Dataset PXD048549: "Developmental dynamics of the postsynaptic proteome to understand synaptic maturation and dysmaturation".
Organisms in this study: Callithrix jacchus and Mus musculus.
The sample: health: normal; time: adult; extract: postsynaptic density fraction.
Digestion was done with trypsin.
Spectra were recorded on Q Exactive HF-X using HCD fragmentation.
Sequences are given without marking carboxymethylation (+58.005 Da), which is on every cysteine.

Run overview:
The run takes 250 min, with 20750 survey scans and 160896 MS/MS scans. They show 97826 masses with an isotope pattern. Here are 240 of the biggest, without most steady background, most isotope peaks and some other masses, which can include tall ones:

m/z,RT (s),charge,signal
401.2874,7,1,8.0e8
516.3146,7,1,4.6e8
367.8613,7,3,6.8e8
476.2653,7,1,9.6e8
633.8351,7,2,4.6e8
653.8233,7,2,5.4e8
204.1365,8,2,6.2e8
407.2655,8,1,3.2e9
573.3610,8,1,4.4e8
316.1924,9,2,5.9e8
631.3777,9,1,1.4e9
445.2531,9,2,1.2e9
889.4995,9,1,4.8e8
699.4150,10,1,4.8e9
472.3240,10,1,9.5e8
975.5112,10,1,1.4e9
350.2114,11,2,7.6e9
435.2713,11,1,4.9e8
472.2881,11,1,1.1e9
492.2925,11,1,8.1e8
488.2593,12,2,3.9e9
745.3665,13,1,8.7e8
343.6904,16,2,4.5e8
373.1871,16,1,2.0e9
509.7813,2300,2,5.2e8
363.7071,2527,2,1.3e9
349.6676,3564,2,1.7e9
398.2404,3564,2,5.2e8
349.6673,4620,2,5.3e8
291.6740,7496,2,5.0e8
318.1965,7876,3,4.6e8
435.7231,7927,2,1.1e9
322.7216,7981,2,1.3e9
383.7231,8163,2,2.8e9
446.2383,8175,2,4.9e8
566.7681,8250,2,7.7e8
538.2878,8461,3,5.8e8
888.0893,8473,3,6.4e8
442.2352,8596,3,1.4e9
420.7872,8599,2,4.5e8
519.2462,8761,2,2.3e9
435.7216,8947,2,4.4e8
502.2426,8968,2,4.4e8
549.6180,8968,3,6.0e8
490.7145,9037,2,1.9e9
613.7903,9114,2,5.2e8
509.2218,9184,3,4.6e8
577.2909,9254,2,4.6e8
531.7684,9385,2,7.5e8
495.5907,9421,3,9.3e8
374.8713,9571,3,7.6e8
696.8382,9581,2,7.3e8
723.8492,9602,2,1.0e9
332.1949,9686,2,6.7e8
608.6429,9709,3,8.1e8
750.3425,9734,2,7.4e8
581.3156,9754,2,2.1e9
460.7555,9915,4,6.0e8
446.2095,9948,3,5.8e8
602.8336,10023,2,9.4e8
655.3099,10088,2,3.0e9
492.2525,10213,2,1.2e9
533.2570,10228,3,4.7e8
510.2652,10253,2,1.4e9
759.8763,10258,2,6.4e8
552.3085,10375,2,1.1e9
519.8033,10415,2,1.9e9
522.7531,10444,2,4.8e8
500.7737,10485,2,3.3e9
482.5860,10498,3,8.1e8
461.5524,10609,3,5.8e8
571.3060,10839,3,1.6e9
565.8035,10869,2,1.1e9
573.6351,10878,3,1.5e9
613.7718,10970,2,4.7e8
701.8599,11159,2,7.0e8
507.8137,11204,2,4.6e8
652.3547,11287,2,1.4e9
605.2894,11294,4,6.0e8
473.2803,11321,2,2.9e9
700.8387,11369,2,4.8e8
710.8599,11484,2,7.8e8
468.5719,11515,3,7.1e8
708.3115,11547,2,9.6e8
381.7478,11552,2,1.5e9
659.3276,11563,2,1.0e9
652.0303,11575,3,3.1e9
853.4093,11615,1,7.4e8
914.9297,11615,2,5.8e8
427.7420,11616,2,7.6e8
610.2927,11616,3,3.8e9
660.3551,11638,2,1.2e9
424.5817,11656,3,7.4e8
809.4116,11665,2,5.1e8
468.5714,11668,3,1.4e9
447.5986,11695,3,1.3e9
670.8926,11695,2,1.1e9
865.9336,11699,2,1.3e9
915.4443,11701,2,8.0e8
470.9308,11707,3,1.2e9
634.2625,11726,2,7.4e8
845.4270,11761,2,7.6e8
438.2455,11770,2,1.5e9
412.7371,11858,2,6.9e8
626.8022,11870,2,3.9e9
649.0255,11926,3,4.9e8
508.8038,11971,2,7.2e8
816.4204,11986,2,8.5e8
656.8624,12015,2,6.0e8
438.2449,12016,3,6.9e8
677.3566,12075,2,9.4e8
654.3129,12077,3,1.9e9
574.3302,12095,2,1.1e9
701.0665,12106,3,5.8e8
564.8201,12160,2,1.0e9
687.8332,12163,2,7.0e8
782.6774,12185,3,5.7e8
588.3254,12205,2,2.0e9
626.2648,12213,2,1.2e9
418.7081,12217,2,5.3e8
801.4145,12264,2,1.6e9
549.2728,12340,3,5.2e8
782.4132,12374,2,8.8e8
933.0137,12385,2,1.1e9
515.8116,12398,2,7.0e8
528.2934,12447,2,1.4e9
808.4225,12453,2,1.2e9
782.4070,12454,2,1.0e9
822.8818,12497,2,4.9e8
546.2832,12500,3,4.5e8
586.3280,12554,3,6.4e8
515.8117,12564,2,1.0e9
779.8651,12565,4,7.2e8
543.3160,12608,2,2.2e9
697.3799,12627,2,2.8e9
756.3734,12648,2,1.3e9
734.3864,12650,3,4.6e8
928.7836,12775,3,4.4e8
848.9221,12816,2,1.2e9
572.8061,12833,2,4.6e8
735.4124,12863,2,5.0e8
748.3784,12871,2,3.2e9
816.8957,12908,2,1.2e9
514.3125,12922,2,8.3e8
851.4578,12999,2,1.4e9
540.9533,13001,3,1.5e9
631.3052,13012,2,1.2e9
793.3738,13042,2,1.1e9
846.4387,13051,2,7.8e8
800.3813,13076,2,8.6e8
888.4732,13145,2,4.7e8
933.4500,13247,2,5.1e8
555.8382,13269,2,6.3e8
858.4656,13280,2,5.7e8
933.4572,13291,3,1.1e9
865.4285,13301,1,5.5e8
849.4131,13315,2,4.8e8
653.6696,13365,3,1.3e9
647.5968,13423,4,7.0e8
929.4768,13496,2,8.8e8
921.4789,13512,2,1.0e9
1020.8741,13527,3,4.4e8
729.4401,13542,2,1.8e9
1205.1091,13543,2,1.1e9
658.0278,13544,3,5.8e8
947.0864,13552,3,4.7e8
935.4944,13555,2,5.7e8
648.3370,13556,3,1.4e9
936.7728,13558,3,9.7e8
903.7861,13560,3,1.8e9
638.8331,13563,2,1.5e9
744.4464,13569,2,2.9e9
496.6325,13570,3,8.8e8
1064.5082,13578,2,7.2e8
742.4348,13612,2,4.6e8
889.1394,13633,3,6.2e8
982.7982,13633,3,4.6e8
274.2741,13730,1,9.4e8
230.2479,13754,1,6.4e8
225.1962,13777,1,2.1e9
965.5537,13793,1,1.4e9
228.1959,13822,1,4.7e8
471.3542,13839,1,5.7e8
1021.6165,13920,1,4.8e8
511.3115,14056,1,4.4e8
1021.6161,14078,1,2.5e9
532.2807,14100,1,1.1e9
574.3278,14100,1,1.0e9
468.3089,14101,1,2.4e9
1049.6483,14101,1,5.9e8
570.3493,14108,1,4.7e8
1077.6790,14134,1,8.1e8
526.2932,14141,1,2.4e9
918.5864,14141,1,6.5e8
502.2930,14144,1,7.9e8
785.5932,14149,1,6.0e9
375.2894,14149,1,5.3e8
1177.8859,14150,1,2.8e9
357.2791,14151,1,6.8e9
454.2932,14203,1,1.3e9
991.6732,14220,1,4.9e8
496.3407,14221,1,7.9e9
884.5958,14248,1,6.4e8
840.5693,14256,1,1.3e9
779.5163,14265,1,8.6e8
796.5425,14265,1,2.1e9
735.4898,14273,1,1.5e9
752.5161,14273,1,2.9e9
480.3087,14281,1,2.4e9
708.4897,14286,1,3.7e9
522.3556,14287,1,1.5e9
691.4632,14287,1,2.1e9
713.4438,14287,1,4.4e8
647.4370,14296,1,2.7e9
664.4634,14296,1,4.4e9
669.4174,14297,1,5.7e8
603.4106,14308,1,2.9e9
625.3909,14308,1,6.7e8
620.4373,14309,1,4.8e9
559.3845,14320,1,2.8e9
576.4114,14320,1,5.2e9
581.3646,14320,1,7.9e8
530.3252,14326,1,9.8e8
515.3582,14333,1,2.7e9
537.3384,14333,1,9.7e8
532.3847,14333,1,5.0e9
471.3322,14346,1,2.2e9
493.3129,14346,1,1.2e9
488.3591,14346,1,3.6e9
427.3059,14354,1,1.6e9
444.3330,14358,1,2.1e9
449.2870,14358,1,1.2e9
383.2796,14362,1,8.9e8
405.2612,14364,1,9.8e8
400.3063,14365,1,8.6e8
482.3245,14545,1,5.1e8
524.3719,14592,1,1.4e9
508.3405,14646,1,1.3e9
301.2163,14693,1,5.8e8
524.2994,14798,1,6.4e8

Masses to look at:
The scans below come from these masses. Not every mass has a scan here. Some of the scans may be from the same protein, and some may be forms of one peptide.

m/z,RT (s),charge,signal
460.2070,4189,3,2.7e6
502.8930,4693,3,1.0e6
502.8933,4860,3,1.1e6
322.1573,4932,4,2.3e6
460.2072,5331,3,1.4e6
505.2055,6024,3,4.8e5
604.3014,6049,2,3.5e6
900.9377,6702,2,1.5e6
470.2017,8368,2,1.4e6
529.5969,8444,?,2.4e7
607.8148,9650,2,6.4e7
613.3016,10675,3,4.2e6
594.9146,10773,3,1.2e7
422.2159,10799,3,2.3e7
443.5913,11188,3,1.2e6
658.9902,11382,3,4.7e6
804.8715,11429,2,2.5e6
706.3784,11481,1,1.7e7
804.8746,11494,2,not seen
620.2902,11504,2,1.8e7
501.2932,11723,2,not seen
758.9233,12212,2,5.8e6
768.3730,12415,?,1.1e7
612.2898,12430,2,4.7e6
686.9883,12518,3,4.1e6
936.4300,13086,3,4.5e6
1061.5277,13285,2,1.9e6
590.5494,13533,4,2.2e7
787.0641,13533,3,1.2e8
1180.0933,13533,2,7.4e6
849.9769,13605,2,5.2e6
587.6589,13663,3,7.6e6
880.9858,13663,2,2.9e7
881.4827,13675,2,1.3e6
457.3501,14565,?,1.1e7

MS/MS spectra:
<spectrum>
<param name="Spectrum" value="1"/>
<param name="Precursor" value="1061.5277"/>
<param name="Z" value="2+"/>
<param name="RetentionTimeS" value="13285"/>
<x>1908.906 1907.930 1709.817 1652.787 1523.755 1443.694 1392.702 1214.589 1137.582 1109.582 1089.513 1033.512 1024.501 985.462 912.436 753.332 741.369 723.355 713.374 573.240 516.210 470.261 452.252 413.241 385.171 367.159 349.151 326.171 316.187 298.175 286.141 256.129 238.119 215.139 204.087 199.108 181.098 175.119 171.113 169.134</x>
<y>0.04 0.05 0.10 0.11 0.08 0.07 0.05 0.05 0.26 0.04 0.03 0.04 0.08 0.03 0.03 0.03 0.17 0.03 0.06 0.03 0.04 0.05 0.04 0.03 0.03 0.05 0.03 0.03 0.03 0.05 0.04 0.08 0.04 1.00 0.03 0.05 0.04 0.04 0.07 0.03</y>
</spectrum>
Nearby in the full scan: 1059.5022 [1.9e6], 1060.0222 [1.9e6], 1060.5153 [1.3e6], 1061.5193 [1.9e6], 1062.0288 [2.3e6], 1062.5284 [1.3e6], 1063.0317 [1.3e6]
Likeliest peptide: SAQFGLHPWLPSAMEGPTPV
Reliability: 90%
Ions assigned:
215.139  y2
1137.582  b10
741.369  b7
1652.787  b15
1709.817  b16
256.129  internal PSA
1523.755  b14
1024.501  b9
171.113  internal GL
713.374  a7
470.261  y5
1907.930  b18
298.175  y3-H2O
199.108  internal PT
1392.702  b13
516.210  internal PSAME
1109.582  a10
452.252  y5-H2O
238.119  internal PSA-H2O
181.098  internal PT-H2O
413.241  y4
385.171  internal EGPT
723.355  b7-H2O
985.462  y10
316.187  y3

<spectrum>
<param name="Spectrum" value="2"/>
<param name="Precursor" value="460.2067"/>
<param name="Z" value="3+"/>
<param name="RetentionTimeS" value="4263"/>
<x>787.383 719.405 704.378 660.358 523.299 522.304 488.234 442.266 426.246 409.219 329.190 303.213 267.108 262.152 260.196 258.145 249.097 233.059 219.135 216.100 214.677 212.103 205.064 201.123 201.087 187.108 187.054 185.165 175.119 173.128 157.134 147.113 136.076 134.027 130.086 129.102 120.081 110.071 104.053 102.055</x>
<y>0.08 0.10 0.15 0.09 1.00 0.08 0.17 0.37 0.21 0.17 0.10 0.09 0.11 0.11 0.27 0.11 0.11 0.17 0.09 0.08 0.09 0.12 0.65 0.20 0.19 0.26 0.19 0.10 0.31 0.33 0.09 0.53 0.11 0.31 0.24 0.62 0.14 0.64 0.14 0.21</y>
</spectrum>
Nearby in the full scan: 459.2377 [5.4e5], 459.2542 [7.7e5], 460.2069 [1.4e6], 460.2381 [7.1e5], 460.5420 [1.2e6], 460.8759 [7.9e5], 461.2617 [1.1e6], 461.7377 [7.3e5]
Likeliest peptide: CAEDIEHPPPGR
Reliability: 99%
Ions assigned:
523.299  y5
205.064  a2
110.071  imm. H
134.027  a1
175.119  y1
102.055  imm. E
426.246  y4
201.087  internal AE
409.219  y4-NH3
233.059  b2
249.097  internal EH-H2O
267.108  internal EH
262.152  y5^2+
329.190  y3
660.358  y6

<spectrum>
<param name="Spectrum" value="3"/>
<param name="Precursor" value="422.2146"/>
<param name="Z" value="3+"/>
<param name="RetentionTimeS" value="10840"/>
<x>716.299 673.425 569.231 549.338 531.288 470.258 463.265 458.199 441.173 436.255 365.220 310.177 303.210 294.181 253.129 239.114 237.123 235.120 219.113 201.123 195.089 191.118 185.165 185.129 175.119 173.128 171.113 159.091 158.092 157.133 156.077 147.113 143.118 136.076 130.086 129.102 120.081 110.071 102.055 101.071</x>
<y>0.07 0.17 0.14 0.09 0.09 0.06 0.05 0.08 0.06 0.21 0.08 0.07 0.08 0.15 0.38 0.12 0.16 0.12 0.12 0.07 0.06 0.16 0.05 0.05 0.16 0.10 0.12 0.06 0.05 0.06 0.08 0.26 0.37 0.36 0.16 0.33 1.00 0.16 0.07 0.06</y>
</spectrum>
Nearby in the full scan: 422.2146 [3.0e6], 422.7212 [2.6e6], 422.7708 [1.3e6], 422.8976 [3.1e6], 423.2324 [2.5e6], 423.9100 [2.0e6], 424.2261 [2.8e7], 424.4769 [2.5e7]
Likeliest peptide: THSDQFLAAFK
Reliability: 99%
Ions assigned:
120.081  imm. F
129.102  y1-H2O
147.113  y1
436.255  y4
191.118  internal AF-CO
110.071  imm. H
130.086  y1-NH3
294.181  y2
569.231  b5
239.114  b2
219.113  internal AF
549.338  y5
365.220  y3
716.299  b6
101.071  imm. Q
441.173  b4
157.133  internal LA-CO
185.129  internal LA

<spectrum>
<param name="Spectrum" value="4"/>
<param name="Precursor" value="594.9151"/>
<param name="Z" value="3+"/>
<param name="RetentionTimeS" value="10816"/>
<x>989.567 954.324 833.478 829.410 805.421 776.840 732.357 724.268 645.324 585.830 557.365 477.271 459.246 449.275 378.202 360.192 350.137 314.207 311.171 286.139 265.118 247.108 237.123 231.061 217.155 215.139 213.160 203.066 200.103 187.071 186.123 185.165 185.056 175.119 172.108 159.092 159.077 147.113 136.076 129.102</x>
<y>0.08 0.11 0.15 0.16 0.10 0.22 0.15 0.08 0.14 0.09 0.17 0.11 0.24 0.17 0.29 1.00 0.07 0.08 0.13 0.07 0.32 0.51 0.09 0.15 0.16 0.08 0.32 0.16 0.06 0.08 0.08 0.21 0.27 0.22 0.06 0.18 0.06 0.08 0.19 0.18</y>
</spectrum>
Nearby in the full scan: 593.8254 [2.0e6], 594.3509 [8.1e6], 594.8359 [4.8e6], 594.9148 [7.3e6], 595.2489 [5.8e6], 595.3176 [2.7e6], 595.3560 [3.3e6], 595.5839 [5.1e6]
Likeliest peptide: DDGCYRGEPSWFHR
Reliability: 90%
Ions assigned:
459.246  y3
175.119  y1
776.840  y12^2+
136.076  imm. Y
159.092  imm. W
203.066  a2
829.410  y6
231.061  b2
732.357  y5
645.324  y4
954.324  b8

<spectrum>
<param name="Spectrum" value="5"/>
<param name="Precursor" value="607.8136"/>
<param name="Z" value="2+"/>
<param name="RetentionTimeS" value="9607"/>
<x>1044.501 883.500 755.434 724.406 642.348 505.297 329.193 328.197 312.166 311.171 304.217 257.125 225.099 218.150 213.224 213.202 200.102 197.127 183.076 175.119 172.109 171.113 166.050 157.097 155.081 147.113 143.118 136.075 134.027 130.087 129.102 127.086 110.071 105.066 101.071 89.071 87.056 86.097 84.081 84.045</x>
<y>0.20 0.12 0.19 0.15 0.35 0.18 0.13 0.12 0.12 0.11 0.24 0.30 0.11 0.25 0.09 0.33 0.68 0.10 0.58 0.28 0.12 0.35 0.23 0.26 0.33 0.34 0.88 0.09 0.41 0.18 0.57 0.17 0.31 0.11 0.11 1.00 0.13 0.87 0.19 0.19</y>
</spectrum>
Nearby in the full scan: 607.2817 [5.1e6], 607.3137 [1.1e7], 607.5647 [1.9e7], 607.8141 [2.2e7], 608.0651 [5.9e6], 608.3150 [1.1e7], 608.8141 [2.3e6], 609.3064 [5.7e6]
Likeliest peptide: GLCGAIHSSIAK
Reliability: 99%
Ions assigned:
143.118  a2
86.097  imm. L/I
129.102  y1-H2O
171.113  b2
642.348  y6
147.113  y1
110.071  imm. H
218.150  y2
1044.501  y10
755.434  y7
84.081  imm. K-NH3
130.087  y1-NH3
505.297  y5
883.500  y9

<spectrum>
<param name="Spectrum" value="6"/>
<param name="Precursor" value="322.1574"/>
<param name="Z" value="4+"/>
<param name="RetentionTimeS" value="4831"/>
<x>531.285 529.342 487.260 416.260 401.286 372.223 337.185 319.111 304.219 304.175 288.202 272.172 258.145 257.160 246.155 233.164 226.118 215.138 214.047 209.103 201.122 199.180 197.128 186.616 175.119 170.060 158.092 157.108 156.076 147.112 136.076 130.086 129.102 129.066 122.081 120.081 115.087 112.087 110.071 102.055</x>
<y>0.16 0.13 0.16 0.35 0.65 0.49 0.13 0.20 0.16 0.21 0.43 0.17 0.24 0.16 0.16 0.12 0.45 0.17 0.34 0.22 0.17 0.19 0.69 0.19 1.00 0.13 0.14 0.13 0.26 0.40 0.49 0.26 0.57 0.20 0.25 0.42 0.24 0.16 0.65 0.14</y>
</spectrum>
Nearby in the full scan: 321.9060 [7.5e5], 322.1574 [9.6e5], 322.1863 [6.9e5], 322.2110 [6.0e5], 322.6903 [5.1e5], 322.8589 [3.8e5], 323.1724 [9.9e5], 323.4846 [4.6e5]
Likeliest peptide: no confident match

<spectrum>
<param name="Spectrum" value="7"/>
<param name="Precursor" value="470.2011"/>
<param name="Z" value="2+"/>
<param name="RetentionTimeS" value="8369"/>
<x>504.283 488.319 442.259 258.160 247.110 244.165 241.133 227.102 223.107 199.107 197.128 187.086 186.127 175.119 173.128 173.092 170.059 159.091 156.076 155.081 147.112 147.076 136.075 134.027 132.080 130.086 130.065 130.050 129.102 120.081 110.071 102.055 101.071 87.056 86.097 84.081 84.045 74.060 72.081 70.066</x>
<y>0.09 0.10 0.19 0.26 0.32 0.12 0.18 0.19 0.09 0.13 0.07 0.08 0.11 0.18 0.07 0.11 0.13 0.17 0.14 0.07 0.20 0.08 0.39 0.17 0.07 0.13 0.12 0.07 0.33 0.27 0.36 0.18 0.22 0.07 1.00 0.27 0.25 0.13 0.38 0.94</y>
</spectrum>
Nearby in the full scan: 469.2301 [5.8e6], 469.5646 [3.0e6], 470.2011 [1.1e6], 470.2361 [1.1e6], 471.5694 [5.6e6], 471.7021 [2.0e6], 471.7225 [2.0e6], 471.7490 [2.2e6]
Likeliest peptide: CICPPYK
Reliability: 90%
Ions assigned:
86.097  imm. L/I
70.066  imm. P
136.075  imm. Y
129.102  y1-H2O
247.110  a2
84.081  imm. K-NH3
147.112  y1
134.027  a1
130.086  y1-NH3
504.283  y4

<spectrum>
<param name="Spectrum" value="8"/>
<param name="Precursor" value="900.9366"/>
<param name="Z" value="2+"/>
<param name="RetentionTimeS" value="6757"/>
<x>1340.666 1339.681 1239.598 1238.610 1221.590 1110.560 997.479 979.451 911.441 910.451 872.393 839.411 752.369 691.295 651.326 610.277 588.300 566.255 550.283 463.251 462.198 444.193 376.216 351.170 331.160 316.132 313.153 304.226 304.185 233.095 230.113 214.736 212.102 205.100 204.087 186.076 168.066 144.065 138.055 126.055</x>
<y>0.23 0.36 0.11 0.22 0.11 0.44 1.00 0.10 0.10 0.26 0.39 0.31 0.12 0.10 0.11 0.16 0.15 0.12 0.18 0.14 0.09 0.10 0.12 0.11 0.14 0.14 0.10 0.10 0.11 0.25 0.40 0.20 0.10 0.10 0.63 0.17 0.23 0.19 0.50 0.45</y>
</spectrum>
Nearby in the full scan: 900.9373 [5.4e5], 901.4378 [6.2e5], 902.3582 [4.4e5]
Likeliest peptide: MTTQTQISASTTSSTQK
Reliability: 99%
Ions assigned:
997.479  y10
1110.560  y11
230.113  internal TQ
1339.681  y13
839.411  y8
910.451  y9
233.095  b2
1238.610  y12
550.283  y5
331.160  internal TTQ
316.132  b3-H2O
463.251  y4
376.216  y3
752.369  y7
651.326  y6
1221.590  y12-NH3
212.102  internal TQ-H2O
979.451  y10-H2O
444.193  b4-H2O
205.100  a2
691.295  b6
462.198  b4

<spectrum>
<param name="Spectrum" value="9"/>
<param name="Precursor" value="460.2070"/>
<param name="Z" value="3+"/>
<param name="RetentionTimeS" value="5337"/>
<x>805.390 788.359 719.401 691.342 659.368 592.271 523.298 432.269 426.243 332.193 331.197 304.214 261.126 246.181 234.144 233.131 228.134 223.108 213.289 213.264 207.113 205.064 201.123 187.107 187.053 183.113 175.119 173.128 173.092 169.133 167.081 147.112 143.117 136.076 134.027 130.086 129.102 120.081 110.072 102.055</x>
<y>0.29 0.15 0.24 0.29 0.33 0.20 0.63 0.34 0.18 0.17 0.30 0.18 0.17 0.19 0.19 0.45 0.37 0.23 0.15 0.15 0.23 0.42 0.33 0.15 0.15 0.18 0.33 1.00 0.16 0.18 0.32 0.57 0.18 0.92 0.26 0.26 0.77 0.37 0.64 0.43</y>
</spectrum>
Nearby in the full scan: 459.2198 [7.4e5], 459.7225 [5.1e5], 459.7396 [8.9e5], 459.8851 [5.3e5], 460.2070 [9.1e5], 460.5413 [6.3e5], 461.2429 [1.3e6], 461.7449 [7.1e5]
The same precursor as scan 2, but 18 min later. Shared peaks include scan 2's y1, y4 and y5.
Likeliest peptide: CAEDIEHPPPGR
Reliability: 65%
Competing matches: anything else [35%]
Ions assigned:
110.072  imm. H
523.298  y5
102.055  imm. E
205.064  a2
175.119  y1
134.027  a1
426.243  y4

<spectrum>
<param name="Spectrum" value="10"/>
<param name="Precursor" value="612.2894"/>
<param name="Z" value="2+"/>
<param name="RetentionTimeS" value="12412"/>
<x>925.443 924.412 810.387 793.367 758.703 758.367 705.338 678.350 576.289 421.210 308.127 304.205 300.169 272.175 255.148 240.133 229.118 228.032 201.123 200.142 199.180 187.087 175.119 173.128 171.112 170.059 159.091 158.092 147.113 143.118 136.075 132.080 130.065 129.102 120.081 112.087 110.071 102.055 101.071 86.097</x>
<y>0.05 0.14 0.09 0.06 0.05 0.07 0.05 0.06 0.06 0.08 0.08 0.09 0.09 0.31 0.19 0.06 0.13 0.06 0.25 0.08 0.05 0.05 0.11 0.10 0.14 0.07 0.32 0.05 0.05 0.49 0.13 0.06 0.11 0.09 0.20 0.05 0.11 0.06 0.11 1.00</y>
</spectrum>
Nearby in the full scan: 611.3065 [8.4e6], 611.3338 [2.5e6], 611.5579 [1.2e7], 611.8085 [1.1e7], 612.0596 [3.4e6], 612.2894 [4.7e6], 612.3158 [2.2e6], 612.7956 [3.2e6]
Likeliest peptide: WLMDGTVLCK
Reliability: 90%
Ions assigned:
86.097  imm. L/I
159.091  imm. W
272.175  a2
201.123  internal TV
924.412  y8
173.128  internal TV-CO
300.169  b2
129.102  y1-H2O
308.127  y2
421.210  y3
793.367  y7
678.350  y6
147.113  y1

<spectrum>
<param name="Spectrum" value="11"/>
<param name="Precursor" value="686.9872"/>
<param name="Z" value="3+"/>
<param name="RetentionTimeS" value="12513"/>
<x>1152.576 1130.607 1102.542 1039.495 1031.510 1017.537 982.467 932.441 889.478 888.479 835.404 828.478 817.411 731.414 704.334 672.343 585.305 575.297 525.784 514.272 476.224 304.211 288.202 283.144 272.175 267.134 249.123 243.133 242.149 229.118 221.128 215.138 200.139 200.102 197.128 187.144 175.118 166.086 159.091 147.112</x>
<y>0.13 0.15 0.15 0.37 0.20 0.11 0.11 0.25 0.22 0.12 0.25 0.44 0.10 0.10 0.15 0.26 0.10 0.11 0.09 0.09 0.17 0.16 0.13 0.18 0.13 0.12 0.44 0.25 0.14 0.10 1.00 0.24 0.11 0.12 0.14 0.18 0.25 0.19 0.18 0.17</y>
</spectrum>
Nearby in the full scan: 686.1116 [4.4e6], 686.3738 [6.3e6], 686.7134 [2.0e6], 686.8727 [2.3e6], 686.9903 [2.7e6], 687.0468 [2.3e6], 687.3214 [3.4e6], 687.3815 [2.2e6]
Likeliest peptide: TFYFSNM[+15.9949]LGFYSATTHR
Reliability: 99%
Ions assigned:
221.128  a2
249.123  b2
1039.495  y9
672.343  y6
175.118  y1
835.404  y7
1152.576  y10
982.467  y8
585.305  y5
514.272  y4

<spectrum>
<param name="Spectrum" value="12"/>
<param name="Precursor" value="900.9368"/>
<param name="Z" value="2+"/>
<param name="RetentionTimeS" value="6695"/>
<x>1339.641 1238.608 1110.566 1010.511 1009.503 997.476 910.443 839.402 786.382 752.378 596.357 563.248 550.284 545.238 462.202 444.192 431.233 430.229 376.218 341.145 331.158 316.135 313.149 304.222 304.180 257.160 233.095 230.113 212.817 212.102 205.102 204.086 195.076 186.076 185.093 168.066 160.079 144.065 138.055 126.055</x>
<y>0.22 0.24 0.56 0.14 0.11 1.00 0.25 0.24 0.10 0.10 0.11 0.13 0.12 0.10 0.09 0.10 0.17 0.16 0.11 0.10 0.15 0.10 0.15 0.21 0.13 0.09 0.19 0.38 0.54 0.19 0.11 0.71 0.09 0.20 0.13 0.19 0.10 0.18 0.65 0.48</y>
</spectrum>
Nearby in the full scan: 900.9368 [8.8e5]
Same precursor as scan 8. Recurring here: scan 8's y3, y5, y7, y8, y9, y10, y11 and y12.
Likeliest peptide: MTTQTQISASTTSSTQK
Reliability: 99%
Ions assigned:
997.476  y10
1110.566  y11
910.443  y9
1238.608  y12
839.402  y8
233.095  b2
430.229  internal TQIS
313.149  internal TTQ-H2O
331.158  internal TTQ
563.248  b5
550.284  y5
205.102  a2
376.218  y3
316.135  b3-H2O
444.192  b4-H2O
545.238  b5-H2O
786.382  b7-H2O
752.378  y7
462.202  b4
257.160  y2-H2O

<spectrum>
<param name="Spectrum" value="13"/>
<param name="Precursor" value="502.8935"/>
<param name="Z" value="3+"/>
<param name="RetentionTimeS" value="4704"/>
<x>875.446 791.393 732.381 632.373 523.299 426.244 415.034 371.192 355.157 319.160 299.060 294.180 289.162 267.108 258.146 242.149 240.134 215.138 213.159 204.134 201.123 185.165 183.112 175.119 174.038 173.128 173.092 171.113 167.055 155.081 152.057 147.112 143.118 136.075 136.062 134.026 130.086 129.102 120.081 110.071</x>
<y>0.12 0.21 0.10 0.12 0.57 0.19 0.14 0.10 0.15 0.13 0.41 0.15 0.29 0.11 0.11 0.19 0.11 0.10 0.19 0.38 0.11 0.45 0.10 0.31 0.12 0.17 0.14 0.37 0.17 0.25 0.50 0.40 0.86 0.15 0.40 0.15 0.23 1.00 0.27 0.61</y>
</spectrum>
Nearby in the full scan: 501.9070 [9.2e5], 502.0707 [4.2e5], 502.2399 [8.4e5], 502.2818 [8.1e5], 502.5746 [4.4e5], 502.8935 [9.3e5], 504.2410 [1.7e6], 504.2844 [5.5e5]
Against scan 2, the neutral mass is about 128.06 Da heavier. Shared peaks include scan 2's y1, y4 and y5.
Likeliest peptide: QCAEDIEHPPPGR
Reliability: 70%
Competing matches: ALWHFSCDVADGK [15%]; anything else [15%]
Another sequence also explains some of the peaks.
Ions assigned (top candidate):
110.071  imm. H
523.299  y5
175.119  y1
426.244  y4

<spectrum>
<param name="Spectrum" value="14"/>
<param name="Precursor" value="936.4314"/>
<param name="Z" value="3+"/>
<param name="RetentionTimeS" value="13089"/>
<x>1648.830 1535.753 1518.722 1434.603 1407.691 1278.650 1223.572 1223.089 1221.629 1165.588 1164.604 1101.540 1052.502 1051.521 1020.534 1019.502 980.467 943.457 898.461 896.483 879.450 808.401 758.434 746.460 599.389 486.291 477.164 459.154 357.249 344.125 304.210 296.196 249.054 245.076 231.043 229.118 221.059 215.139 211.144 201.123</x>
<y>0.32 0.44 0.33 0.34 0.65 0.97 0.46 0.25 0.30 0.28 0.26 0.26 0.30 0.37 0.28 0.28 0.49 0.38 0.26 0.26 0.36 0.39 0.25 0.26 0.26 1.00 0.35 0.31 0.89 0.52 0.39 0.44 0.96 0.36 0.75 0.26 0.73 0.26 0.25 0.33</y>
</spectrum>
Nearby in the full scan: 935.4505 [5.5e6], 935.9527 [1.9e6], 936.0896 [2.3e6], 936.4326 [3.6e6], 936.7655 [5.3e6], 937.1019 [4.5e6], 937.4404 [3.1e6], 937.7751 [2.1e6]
Likeliest peptide: CSIDEYNQFLQEGGGSCLFNKPLK isolated at M+1
Reliability: 95%
Ions assigned:
1278.650  y12
249.054  b2
357.249  y3
231.043  b2-H2O
221.059  a2
1407.691  y13
344.125  b3-H2O
1535.753  y14
245.076  internal DE
477.164  b4
201.123  internal SI
1518.722  y14-NH3
1648.830  y15
459.154  b4-H2O
1221.629  y11
1019.502  y18^2+
898.461  y16^2+
229.118  internal ID
1164.604  y10
746.460  y6
599.389  y5
1223.089  y21^2+
211.144  internal PL

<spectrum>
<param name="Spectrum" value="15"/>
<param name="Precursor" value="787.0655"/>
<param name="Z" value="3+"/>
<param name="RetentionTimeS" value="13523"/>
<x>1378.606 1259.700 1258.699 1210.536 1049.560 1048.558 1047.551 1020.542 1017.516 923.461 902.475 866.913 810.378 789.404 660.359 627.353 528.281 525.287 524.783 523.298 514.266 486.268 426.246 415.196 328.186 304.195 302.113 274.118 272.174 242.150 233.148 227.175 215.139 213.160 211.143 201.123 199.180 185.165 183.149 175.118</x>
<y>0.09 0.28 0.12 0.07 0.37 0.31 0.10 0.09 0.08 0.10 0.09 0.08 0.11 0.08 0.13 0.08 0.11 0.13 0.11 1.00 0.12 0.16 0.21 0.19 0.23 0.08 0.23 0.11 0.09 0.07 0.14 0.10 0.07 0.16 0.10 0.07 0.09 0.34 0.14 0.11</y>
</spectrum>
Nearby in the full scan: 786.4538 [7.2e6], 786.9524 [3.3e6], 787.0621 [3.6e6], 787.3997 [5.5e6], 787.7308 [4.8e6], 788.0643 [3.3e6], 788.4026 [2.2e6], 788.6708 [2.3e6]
Against scan 2, this peptide measures about 980.58 Da heavier. Recurring here: scan 2's y1, y4, y5 and y6.
Likeliest peptide: LVDWIILQCAEDIEHPPPGR
Reliability: 99%
Ions assigned:
523.298  y5
185.165  a2
328.186  b3
302.113  internal DW
426.246  y4
415.196  internal DWI
213.160  b2
486.268  a4
660.359  y6
514.266  b4
810.378  y14^2+
175.118  y1
528.281  internal DWII
274.118  internal DW-CO
227.175  internal II
923.461  y16^2+
902.475  y8
1378.606  y12
199.180  internal II-CO
789.404  y7
866.913  y15^2+
627.353  b5
1017.516  y9
242.150  internal LQ

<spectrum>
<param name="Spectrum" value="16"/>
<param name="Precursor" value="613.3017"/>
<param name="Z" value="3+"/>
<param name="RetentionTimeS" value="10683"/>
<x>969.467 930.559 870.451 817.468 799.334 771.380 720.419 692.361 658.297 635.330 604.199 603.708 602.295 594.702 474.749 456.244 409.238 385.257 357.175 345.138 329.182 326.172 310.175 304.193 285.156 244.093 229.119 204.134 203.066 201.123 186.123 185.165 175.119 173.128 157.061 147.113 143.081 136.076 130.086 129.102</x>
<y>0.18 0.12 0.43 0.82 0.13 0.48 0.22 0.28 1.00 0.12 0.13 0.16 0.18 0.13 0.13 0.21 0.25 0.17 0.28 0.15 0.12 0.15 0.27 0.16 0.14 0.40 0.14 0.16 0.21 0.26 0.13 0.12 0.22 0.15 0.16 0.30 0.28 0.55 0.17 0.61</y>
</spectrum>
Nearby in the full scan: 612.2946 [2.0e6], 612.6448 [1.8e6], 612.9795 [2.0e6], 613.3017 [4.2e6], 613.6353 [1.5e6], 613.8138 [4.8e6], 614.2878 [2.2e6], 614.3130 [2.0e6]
Likeliest peptide: VKQDMPPAGGYGPIDYK isolated at M+2
Reliability: 85%
Competing matches: anything else [15%]
Ions assigned:
129.102  y1-H2O
136.076  imm. Y
147.113  y1
692.361  y6
310.175  y2
602.295  b5
969.467  y9
130.086  y1-NH3

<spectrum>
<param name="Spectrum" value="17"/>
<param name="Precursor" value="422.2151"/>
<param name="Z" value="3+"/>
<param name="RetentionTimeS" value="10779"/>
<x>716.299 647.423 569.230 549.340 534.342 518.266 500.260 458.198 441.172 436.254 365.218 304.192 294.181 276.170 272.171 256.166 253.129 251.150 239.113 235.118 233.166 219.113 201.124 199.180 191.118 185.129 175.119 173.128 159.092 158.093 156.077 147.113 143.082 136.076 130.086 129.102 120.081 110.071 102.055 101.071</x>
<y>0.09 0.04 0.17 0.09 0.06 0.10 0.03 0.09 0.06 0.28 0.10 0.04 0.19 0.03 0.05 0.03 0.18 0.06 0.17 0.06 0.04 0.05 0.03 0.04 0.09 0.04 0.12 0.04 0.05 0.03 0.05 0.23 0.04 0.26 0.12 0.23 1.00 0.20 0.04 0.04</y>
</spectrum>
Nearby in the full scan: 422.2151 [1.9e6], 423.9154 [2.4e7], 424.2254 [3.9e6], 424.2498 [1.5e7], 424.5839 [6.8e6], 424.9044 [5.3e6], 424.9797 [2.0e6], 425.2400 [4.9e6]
The same precursor as scan 3. Recurring here: scan 3's b4, b5, b6, y1, y2, y3, y4 and y5.
Likeliest peptide: THSDQFLAAFK
Reliability: 99%
Ions assigned:
120.081  imm. F
436.254  y4
129.102  y1-H2O
147.113  y1
110.071  imm. H
294.181  y2
239.113  b2
569.230  b5
130.086  y1-NH3
365.218  y3
549.340  y5
191.118  internal AF-CO
716.299  b6
441.172  b4
219.113  internal AF
101.071  imm. Q
185.129  internal LA
143.082  internal AA
256.166  internal LAA
276.170  y2-H2O

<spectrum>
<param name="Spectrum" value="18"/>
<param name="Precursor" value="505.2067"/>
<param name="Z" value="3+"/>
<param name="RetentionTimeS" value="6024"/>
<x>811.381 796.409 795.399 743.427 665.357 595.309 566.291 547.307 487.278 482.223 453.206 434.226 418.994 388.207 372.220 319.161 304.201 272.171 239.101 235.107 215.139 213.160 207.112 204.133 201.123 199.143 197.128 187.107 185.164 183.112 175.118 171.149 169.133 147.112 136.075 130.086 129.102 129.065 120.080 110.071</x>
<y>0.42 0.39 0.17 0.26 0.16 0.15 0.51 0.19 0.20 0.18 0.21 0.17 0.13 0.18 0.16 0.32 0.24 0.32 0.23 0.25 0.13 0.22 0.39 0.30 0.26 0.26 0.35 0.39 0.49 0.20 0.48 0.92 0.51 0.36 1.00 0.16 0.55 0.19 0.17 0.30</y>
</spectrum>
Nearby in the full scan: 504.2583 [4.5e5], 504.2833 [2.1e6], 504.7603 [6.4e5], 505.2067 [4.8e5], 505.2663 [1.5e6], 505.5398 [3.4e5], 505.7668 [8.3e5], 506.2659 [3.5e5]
Likeliest peptide: LDGYYCDHEQGR
Reliability: 60%
Competing matches: DEAGGGGGTCCVVSGK isolated at M+1 [10%]; anything else [30%]
Another sequence also explains some of the peaks.
Ions assigned (top candidate):
136.075  imm. Y
175.118  y1
110.071  imm. H
201.123  a2
Probable co-eluting peptide: VVDTLYDGK (2+), giving y1 147.112, b2 199.143, y2 204.133, y3 319.161, y4 482.223, y5 595.309, y7 811.381

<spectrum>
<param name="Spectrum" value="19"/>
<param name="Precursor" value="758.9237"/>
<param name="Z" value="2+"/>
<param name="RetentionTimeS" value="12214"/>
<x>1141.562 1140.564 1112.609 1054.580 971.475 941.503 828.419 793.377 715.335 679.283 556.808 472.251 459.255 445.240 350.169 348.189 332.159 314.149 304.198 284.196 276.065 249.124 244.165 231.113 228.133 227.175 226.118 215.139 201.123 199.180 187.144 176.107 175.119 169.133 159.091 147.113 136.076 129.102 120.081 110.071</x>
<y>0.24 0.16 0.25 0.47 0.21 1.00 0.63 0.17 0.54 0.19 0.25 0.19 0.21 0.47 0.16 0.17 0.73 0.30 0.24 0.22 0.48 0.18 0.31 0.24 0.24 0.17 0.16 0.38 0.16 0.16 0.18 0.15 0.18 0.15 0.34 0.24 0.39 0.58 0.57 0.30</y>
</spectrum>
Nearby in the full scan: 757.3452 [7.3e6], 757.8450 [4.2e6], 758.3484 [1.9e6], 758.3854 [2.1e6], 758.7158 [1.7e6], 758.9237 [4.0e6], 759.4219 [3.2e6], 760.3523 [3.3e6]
Likeliest peptide: FTTLILINENNPK
Reliability: 99%
Ions assigned:
941.503  y8
332.159  b3-H2O
828.419  y7
129.102  y1-H2O
120.081  imm. F
715.335  y6
445.240  b4-H2O
1054.580  y9
215.139  internal TL
244.165  y2
228.133  internal IN
231.113  b2-H2O
147.113  y1
472.251  y4
187.144  internal TL-CO
249.124  b2
227.175  internal LI
350.169  b3
199.180  internal LI-CO

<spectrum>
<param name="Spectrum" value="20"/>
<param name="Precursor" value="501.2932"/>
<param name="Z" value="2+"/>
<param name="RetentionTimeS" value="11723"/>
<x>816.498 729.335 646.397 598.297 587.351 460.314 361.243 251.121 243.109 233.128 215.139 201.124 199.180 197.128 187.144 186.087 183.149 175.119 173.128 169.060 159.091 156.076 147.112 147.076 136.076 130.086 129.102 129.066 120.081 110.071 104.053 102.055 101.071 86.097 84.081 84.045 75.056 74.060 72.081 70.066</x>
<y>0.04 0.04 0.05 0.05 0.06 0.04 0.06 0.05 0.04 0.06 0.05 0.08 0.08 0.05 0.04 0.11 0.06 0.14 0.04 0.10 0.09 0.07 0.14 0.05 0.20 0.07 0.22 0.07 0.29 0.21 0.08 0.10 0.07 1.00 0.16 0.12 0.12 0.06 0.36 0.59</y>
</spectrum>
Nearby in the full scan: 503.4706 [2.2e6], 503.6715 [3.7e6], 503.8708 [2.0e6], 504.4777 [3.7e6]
Likeliest peptide: GQGLWVTLK
Reliability: 99%
Ions assigned:
86.097  imm. L/I
72.081  imm. V
129.102  y1-H2O
84.081  imm. K-NH3
147.112  y1
84.045  imm. Q-NH3
186.087  b2
169.060  b2-NH3
159.091  imm. W
130.086  y1-NH3
101.071  imm. Q
74.060  imm. T
361.243  y3
646.397  y5
816.498  y7
243.109  b3
460.314  y4

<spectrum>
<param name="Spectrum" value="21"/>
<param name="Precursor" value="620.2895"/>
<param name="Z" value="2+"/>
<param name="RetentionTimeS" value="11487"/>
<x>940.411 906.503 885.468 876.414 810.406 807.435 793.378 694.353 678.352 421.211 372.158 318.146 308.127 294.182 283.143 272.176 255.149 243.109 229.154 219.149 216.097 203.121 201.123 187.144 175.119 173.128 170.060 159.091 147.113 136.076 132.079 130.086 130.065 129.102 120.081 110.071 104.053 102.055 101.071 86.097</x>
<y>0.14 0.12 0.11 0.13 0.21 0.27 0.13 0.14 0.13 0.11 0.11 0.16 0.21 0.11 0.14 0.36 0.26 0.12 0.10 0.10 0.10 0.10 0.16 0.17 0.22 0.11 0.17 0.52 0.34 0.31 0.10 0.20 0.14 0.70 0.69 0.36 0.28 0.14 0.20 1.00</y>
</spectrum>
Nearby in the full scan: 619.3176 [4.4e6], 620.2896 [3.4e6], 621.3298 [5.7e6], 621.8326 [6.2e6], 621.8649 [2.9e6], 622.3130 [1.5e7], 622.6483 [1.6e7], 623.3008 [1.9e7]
Against scan 10, this peptide measures about 16.00 Da heavier. The peaks in common include that scan's y1, y2, y3, y6 and y7. Moved by the same mass: scan 10's y8 to 940.411.
Likeliest peptide: WLM[+15.9949]DGTVLCK
Reliability: 99%
Ions assigned:
86.097  imm. L/I
129.102  y1-H2O
159.091  imm. W
272.176  a2
147.113  y1
104.053  imm. M
308.127  y2
130.086  y1-NH3
940.411  y8
876.414  y8-CH4SO
678.352  y6
793.378  y7
421.211  y3

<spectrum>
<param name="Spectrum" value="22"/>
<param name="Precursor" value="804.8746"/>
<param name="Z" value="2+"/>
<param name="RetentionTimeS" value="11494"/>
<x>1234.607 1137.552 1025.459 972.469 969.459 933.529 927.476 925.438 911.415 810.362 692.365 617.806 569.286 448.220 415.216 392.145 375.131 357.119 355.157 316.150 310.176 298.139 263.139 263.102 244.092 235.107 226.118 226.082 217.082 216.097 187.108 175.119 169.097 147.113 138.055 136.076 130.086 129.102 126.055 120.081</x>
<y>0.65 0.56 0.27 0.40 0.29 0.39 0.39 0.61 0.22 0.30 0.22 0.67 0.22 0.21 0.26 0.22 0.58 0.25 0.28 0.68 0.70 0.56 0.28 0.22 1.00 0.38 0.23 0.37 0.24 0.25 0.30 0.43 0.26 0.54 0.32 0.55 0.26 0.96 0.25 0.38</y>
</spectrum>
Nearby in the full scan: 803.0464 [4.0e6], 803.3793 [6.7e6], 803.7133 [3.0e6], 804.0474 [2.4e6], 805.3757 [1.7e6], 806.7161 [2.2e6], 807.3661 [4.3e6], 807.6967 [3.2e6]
Likeliest peptide: QDMPPAGGYGPIDYK
Reliability: 99%
Ions assigned:
244.092  b2
129.102  y1-H2O
310.176  y2
617.806  y12^2+
1234.607  y12
375.131  b3
1137.552  y11
136.076  imm. Y
147.113  y1
226.082  b2-H2O
969.459  y9
130.086  y1-NH3
169.097  internal PA
357.119  b3-H2O
216.097  a2
226.118  internal PAG
692.365  y6
569.286  y11^2+

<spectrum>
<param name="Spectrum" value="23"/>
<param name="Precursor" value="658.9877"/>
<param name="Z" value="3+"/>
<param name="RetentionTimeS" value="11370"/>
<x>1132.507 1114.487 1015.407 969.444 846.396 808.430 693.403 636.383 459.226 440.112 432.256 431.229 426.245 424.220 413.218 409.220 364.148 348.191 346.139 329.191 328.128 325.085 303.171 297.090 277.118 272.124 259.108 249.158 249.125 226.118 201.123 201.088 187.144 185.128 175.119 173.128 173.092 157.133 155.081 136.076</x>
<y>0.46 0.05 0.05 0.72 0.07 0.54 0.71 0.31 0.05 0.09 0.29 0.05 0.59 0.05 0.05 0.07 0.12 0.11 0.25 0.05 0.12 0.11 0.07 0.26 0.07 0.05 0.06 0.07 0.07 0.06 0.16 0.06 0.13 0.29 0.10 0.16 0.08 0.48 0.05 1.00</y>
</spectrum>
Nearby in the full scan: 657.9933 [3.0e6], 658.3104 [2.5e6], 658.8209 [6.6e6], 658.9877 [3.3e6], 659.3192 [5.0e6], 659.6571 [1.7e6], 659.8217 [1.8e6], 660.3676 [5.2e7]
Likeliest peptide: TLM[+15.9949]ALGSVAVTKDDGCYR isolated at M+1
Reliability: 35%
Competing matches: anything else [65%]
Ions assigned:
136.076  imm. Y
187.144  a2
175.119  y1
1015.407  y8
1114.487  y9

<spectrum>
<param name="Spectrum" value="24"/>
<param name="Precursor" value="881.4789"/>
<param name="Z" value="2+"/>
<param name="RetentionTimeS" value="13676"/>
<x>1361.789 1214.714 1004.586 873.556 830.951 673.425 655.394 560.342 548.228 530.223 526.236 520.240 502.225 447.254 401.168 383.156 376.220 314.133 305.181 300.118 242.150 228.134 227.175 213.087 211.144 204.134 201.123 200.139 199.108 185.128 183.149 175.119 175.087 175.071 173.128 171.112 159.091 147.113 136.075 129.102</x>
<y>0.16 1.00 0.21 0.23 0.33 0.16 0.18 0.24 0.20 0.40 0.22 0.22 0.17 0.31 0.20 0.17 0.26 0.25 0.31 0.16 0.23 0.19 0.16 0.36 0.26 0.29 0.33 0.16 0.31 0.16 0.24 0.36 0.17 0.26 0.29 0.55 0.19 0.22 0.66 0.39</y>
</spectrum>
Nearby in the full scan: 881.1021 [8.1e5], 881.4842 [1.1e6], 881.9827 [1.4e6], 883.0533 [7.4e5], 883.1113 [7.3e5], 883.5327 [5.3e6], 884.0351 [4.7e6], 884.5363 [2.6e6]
Likeliest peptide: TPN[+0.9840]SFPLMSLLLAATGK
Reliability: 99%
Ions assigned:
1214.714  y12
171.112  a2
530.223  b5-H2O
129.102  y1-H2O
213.087  internal PN[+0.9840]
830.951  y16^2+
201.123  internal SL
447.254  y5
199.108  b2
305.181  y3
204.134  y2
173.128  internal SL-CO
376.220  y4
211.144  internal PL
314.133  b3
183.149  internal PL-CO
560.342  y6
873.556  y9
520.240  a5
147.113  y1
1004.586  y10
401.168  b4
548.228  b5
383.156  b4-H2O
1361.789  y13
185.128  internal LA
673.425  y7
300.118  internal PN[+0.9840]S
227.175  internal LL

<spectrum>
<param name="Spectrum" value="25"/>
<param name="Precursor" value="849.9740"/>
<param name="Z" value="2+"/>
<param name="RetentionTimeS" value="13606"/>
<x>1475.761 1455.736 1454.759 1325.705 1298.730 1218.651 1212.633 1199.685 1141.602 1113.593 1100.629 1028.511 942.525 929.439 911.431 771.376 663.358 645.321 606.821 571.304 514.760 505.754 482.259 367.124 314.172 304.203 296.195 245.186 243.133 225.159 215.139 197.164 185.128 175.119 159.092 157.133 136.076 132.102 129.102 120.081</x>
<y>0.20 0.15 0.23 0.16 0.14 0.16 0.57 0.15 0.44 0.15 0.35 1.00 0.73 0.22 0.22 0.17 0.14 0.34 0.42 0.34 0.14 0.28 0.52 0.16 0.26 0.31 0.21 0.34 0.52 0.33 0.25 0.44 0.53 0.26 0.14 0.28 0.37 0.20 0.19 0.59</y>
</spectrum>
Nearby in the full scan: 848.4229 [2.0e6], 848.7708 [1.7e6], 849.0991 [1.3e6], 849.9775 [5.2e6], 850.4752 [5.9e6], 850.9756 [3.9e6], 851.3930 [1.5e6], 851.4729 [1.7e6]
Likeliest peptide: RPPTFGDASVIALELL
Reliability: 99%
Ions assigned:
1028.511  b10
120.081  imm. F
1212.633  b12
185.128  internal IA
243.133  internal LE
1141.602  b11
606.821  b12^2+
1100.629  y11
571.304  b11^2+
245.186  y2
157.133  internal IA-CO
505.754  b10-H2O^2+
314.172  internal ALE
215.139  internal LE-CO
1454.759  b14
929.439  b9
911.431  b9-H2O
132.102  y1
771.376  b7
1325.705  b13
514.760  b10^2+
663.358  b13^2+

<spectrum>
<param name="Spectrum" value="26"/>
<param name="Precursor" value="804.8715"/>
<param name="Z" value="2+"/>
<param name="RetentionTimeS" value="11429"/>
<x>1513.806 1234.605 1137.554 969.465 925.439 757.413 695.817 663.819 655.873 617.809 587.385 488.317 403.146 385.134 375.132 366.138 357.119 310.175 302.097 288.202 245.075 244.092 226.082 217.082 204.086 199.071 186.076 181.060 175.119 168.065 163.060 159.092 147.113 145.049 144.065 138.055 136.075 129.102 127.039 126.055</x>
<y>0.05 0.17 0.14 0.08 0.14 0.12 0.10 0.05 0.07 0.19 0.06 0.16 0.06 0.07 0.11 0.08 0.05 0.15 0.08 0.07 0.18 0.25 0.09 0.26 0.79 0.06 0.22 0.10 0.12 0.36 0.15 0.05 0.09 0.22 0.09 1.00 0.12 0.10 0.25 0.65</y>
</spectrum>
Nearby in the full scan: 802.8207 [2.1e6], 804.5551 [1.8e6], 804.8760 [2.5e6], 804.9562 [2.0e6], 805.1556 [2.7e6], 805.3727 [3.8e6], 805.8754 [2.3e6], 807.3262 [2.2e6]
Same precursor as scan 22. The peaks in common include scan 22's b2, b3, y1, y2, y9, y11, y12 and y12^2+.
Likeliest peptide: QDMPPAGGYGPIDYK
Reliability: 90%
Ions assigned:
244.092  b2
617.809  y12^2+
1234.605  y12
310.175  y2
1137.554  y11
136.075  imm. Y
375.132  b3
129.102  y1-H2O
147.113  y1
226.082  b2-H2O
969.465  y9
357.119  b3-H2O

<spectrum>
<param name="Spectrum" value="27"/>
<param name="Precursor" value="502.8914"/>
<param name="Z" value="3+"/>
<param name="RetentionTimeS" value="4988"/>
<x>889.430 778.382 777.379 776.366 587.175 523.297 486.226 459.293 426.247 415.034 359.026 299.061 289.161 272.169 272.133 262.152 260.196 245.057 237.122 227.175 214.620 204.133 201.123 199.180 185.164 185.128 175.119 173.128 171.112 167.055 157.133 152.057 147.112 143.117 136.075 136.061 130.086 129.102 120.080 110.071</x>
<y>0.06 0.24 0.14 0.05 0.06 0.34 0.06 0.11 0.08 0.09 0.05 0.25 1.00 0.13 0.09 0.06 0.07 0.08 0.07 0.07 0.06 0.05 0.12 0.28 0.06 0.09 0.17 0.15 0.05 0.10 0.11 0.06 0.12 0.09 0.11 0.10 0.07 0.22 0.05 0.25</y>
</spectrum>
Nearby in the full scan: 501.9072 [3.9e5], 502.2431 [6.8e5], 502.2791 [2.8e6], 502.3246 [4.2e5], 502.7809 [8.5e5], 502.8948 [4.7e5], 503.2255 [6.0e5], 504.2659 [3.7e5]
Against scan 2, this peptide measures about 128.05 Da heavier. The peaks in common include that scan's y1, y4, y5 and y5^2+.
Likeliest peptide: QCAEDIEHPPPGR
Reliability: 65%
Competing matches: ALWHFSCDVADGK [5%]; anything else [30%]
Another sequence also explains some of the peaks.
Ions assigned (top candidate):
523.297  y5
110.071  imm. H
175.119  y1
426.247  y4
262.152  y5^2+
587.175  b5-H2O

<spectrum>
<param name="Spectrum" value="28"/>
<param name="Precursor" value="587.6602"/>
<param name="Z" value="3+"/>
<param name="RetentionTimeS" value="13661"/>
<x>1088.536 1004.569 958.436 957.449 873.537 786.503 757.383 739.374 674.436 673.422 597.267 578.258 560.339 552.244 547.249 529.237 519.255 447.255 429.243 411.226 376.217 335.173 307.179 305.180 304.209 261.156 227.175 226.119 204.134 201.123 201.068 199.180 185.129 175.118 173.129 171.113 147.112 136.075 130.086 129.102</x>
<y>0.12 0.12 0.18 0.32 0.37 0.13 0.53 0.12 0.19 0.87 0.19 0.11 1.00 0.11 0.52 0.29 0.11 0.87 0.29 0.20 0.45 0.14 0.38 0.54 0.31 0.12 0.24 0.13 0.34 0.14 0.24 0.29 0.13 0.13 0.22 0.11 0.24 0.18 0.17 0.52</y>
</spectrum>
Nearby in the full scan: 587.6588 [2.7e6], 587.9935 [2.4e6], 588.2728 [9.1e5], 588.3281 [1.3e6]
Compared with scan 24, the neutral mass is about 0.98 Da lighter. Shared peaks include that scan's y2, y3, y4, y5, y6, y7, y9 and y10. Shifted by that mass: scan 24's b5 to 547.249.
Likeliest peptide: TPNSFPLMSLLLAATGK
Reliability: 99%
Ions assigned:
560.339  y6
447.255  y5
673.422  y7
305.180  y3
757.383  b7
547.249  b5
129.102  y1-H2O
376.217  y4
873.537  y9
204.134  y2
957.449  b9-H2O
199.180  internal LL-CO
529.237  b5-H2O
429.243  y5-H2O
227.175  internal LL
147.112  y1
173.129  internal SL-CO
958.436  b9-NH3
130.086  y1-NH3
201.123  internal SL
786.503  y8
185.129  internal LA
1088.536  b10
1004.569  y10
739.374  b7-H2O
519.255  a5
171.113  a2

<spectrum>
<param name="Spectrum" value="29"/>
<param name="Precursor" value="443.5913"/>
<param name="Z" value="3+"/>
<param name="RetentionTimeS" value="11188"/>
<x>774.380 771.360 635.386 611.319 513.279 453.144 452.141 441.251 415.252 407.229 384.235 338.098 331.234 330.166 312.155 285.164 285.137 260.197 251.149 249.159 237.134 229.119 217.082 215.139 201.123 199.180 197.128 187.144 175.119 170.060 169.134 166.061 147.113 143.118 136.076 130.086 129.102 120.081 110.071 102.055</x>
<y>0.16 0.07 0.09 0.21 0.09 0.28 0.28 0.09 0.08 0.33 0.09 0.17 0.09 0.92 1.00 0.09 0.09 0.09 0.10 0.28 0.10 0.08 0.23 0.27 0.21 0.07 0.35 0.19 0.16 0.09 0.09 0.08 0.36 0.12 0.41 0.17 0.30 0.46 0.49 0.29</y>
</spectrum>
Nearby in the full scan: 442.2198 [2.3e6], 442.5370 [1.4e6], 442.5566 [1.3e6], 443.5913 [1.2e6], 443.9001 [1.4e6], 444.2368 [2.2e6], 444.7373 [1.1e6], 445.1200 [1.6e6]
Likeliest peptide: none found

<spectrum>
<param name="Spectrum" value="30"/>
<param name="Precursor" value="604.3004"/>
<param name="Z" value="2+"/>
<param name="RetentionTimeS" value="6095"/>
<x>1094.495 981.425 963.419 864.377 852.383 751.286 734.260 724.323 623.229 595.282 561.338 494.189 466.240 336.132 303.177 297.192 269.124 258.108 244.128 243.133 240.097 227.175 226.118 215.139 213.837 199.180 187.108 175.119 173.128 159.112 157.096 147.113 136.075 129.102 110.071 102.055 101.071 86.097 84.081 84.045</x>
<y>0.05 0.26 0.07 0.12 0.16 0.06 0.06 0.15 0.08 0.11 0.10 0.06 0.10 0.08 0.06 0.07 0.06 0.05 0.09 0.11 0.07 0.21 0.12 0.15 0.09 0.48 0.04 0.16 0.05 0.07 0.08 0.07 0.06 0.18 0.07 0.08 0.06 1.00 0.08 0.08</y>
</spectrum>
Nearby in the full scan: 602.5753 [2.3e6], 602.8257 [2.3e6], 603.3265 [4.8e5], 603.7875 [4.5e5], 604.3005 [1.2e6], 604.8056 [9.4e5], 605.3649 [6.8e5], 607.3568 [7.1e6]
Likeliest peptide: LLERVNM[+15.9949]CR
Reliability: 99%
Ions assigned:
86.097  imm. L/I
199.180  a2
981.425  y7
227.175  b2
852.383  y6
175.119  y1
215.139  internal LE-CO
243.133  internal LE
102.055  imm. E
336.132  y2
84.045  imm. E-H2O
963.419  y7-H2O
297.192  b5-H2O^2+

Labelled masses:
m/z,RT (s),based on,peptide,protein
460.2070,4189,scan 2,CAEDIEHPPPGR,TAGLN3
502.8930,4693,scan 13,QCAEDIEHPPPGR (uncertain),"TAGLN3, if the peptide is right"
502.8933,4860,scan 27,QCAEDIEHPPPGR (uncertain),"TAGLN3, if the peptide is right"
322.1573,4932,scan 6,unassigned,-
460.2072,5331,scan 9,CAEDIEHPPPGR (uncertain),"TAGLN3, if the peptide is right"
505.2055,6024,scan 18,LDGYYCDHEQGR (uncertain),"Adam11, if the peptide is right"
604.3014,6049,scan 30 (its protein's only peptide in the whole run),LLERVNM[+15.9949]CR,CCL28 (rests on one peptide)
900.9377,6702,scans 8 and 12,MTTQTQISASTTSSTQK,ND5
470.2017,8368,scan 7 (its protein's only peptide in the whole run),CICPPYK,Tmem9b (rests on one peptide)
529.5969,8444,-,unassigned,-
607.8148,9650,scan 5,GLCGAIHSSIAK,ATP5F1C
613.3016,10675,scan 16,VKQDMPPAGGYGPIDYK isolated at M+2,NDUFA13
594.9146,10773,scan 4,DDGCYRGEPSWFHR,TAGLN3
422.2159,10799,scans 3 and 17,THSDQFLAAFK,ATP5F1C
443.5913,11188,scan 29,unassigned,-
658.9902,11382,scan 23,TLM[+15.9949]ALGSVAVTKDDGCYR isolated at M+1 (only a guess),"TAGLN3, if the peptide is right"
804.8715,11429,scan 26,QDMPPAGGYGPIDYK,NDUFA13
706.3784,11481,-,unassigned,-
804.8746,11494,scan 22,QDMPPAGGYGPIDYK,NDUFA13
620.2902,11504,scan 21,WLM[+15.9949]DGTVLCK,TAGLN3
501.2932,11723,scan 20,GQGLWVTLK,Dock1
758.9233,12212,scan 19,FTTLILINENNPK,ND5
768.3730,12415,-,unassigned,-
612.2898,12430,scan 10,WLMDGTVLCK,TAGLN3
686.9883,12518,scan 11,TFYFSNM[+15.9949]LGFYSATTHR,ND5
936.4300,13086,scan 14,CSIDEYNQFLQEGGGSCLFNKPLK isolated at M+1,Adam11
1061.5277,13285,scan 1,SAQFGLHPWLPSAMEGPTPV,ND5
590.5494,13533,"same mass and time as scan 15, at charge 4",LVDWIILQCAEDIEHPPPGR,TAGLN3
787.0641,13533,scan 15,LVDWIILQCAEDIEHPPPGR,TAGLN3
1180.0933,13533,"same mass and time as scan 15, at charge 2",LVDWIILQCAEDIEHPPPGR,TAGLN3
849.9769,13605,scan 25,RPPTFGDASVIALELL,ATP5F1C
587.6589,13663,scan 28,TPNSFPLMSLLLAATGK,ND5
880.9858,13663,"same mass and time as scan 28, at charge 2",TPNSFPLMSLLLAATGK,ND5
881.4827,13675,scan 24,TPN[+0.9840]SFPLMSLLLAATGK,ND5
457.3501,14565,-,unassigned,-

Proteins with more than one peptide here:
- Scans 1, 8, 11, 12, 19, 24 and 28: 5 peptides of NADH-ubiquinone oxidoreductase chain 5 (ND5, A0A0U1XMA2). These scans cover residues 205-241, 435-447, 517-533 and 563-579 of its 601 residues.
- Scans 2, 4, 10, 15 and 21: 4 peptides of Transgelin (TAGLN3, U3CP74). These scans cover residues 30-49, 55-64 and 140-153 of its 199 residues. Scans 9, 13, 23 and 27 may belong here too.
- Scans 3, 5, 17 and 25: 3 peptides of ATP synthase subunit gamma (ATP5F1C, F7I4L8). These scans cover residues 101-112, 144-154 and 159-174 of its 298 residues.
- Scans 16, 22 and 26: 2 peptides of NADH dehydrogenase [ubiquinone] 1 alpha subcomplex subunit 13 (NDUFA13, H9KW92). These scans cover residues 6-22 of its 151 residues.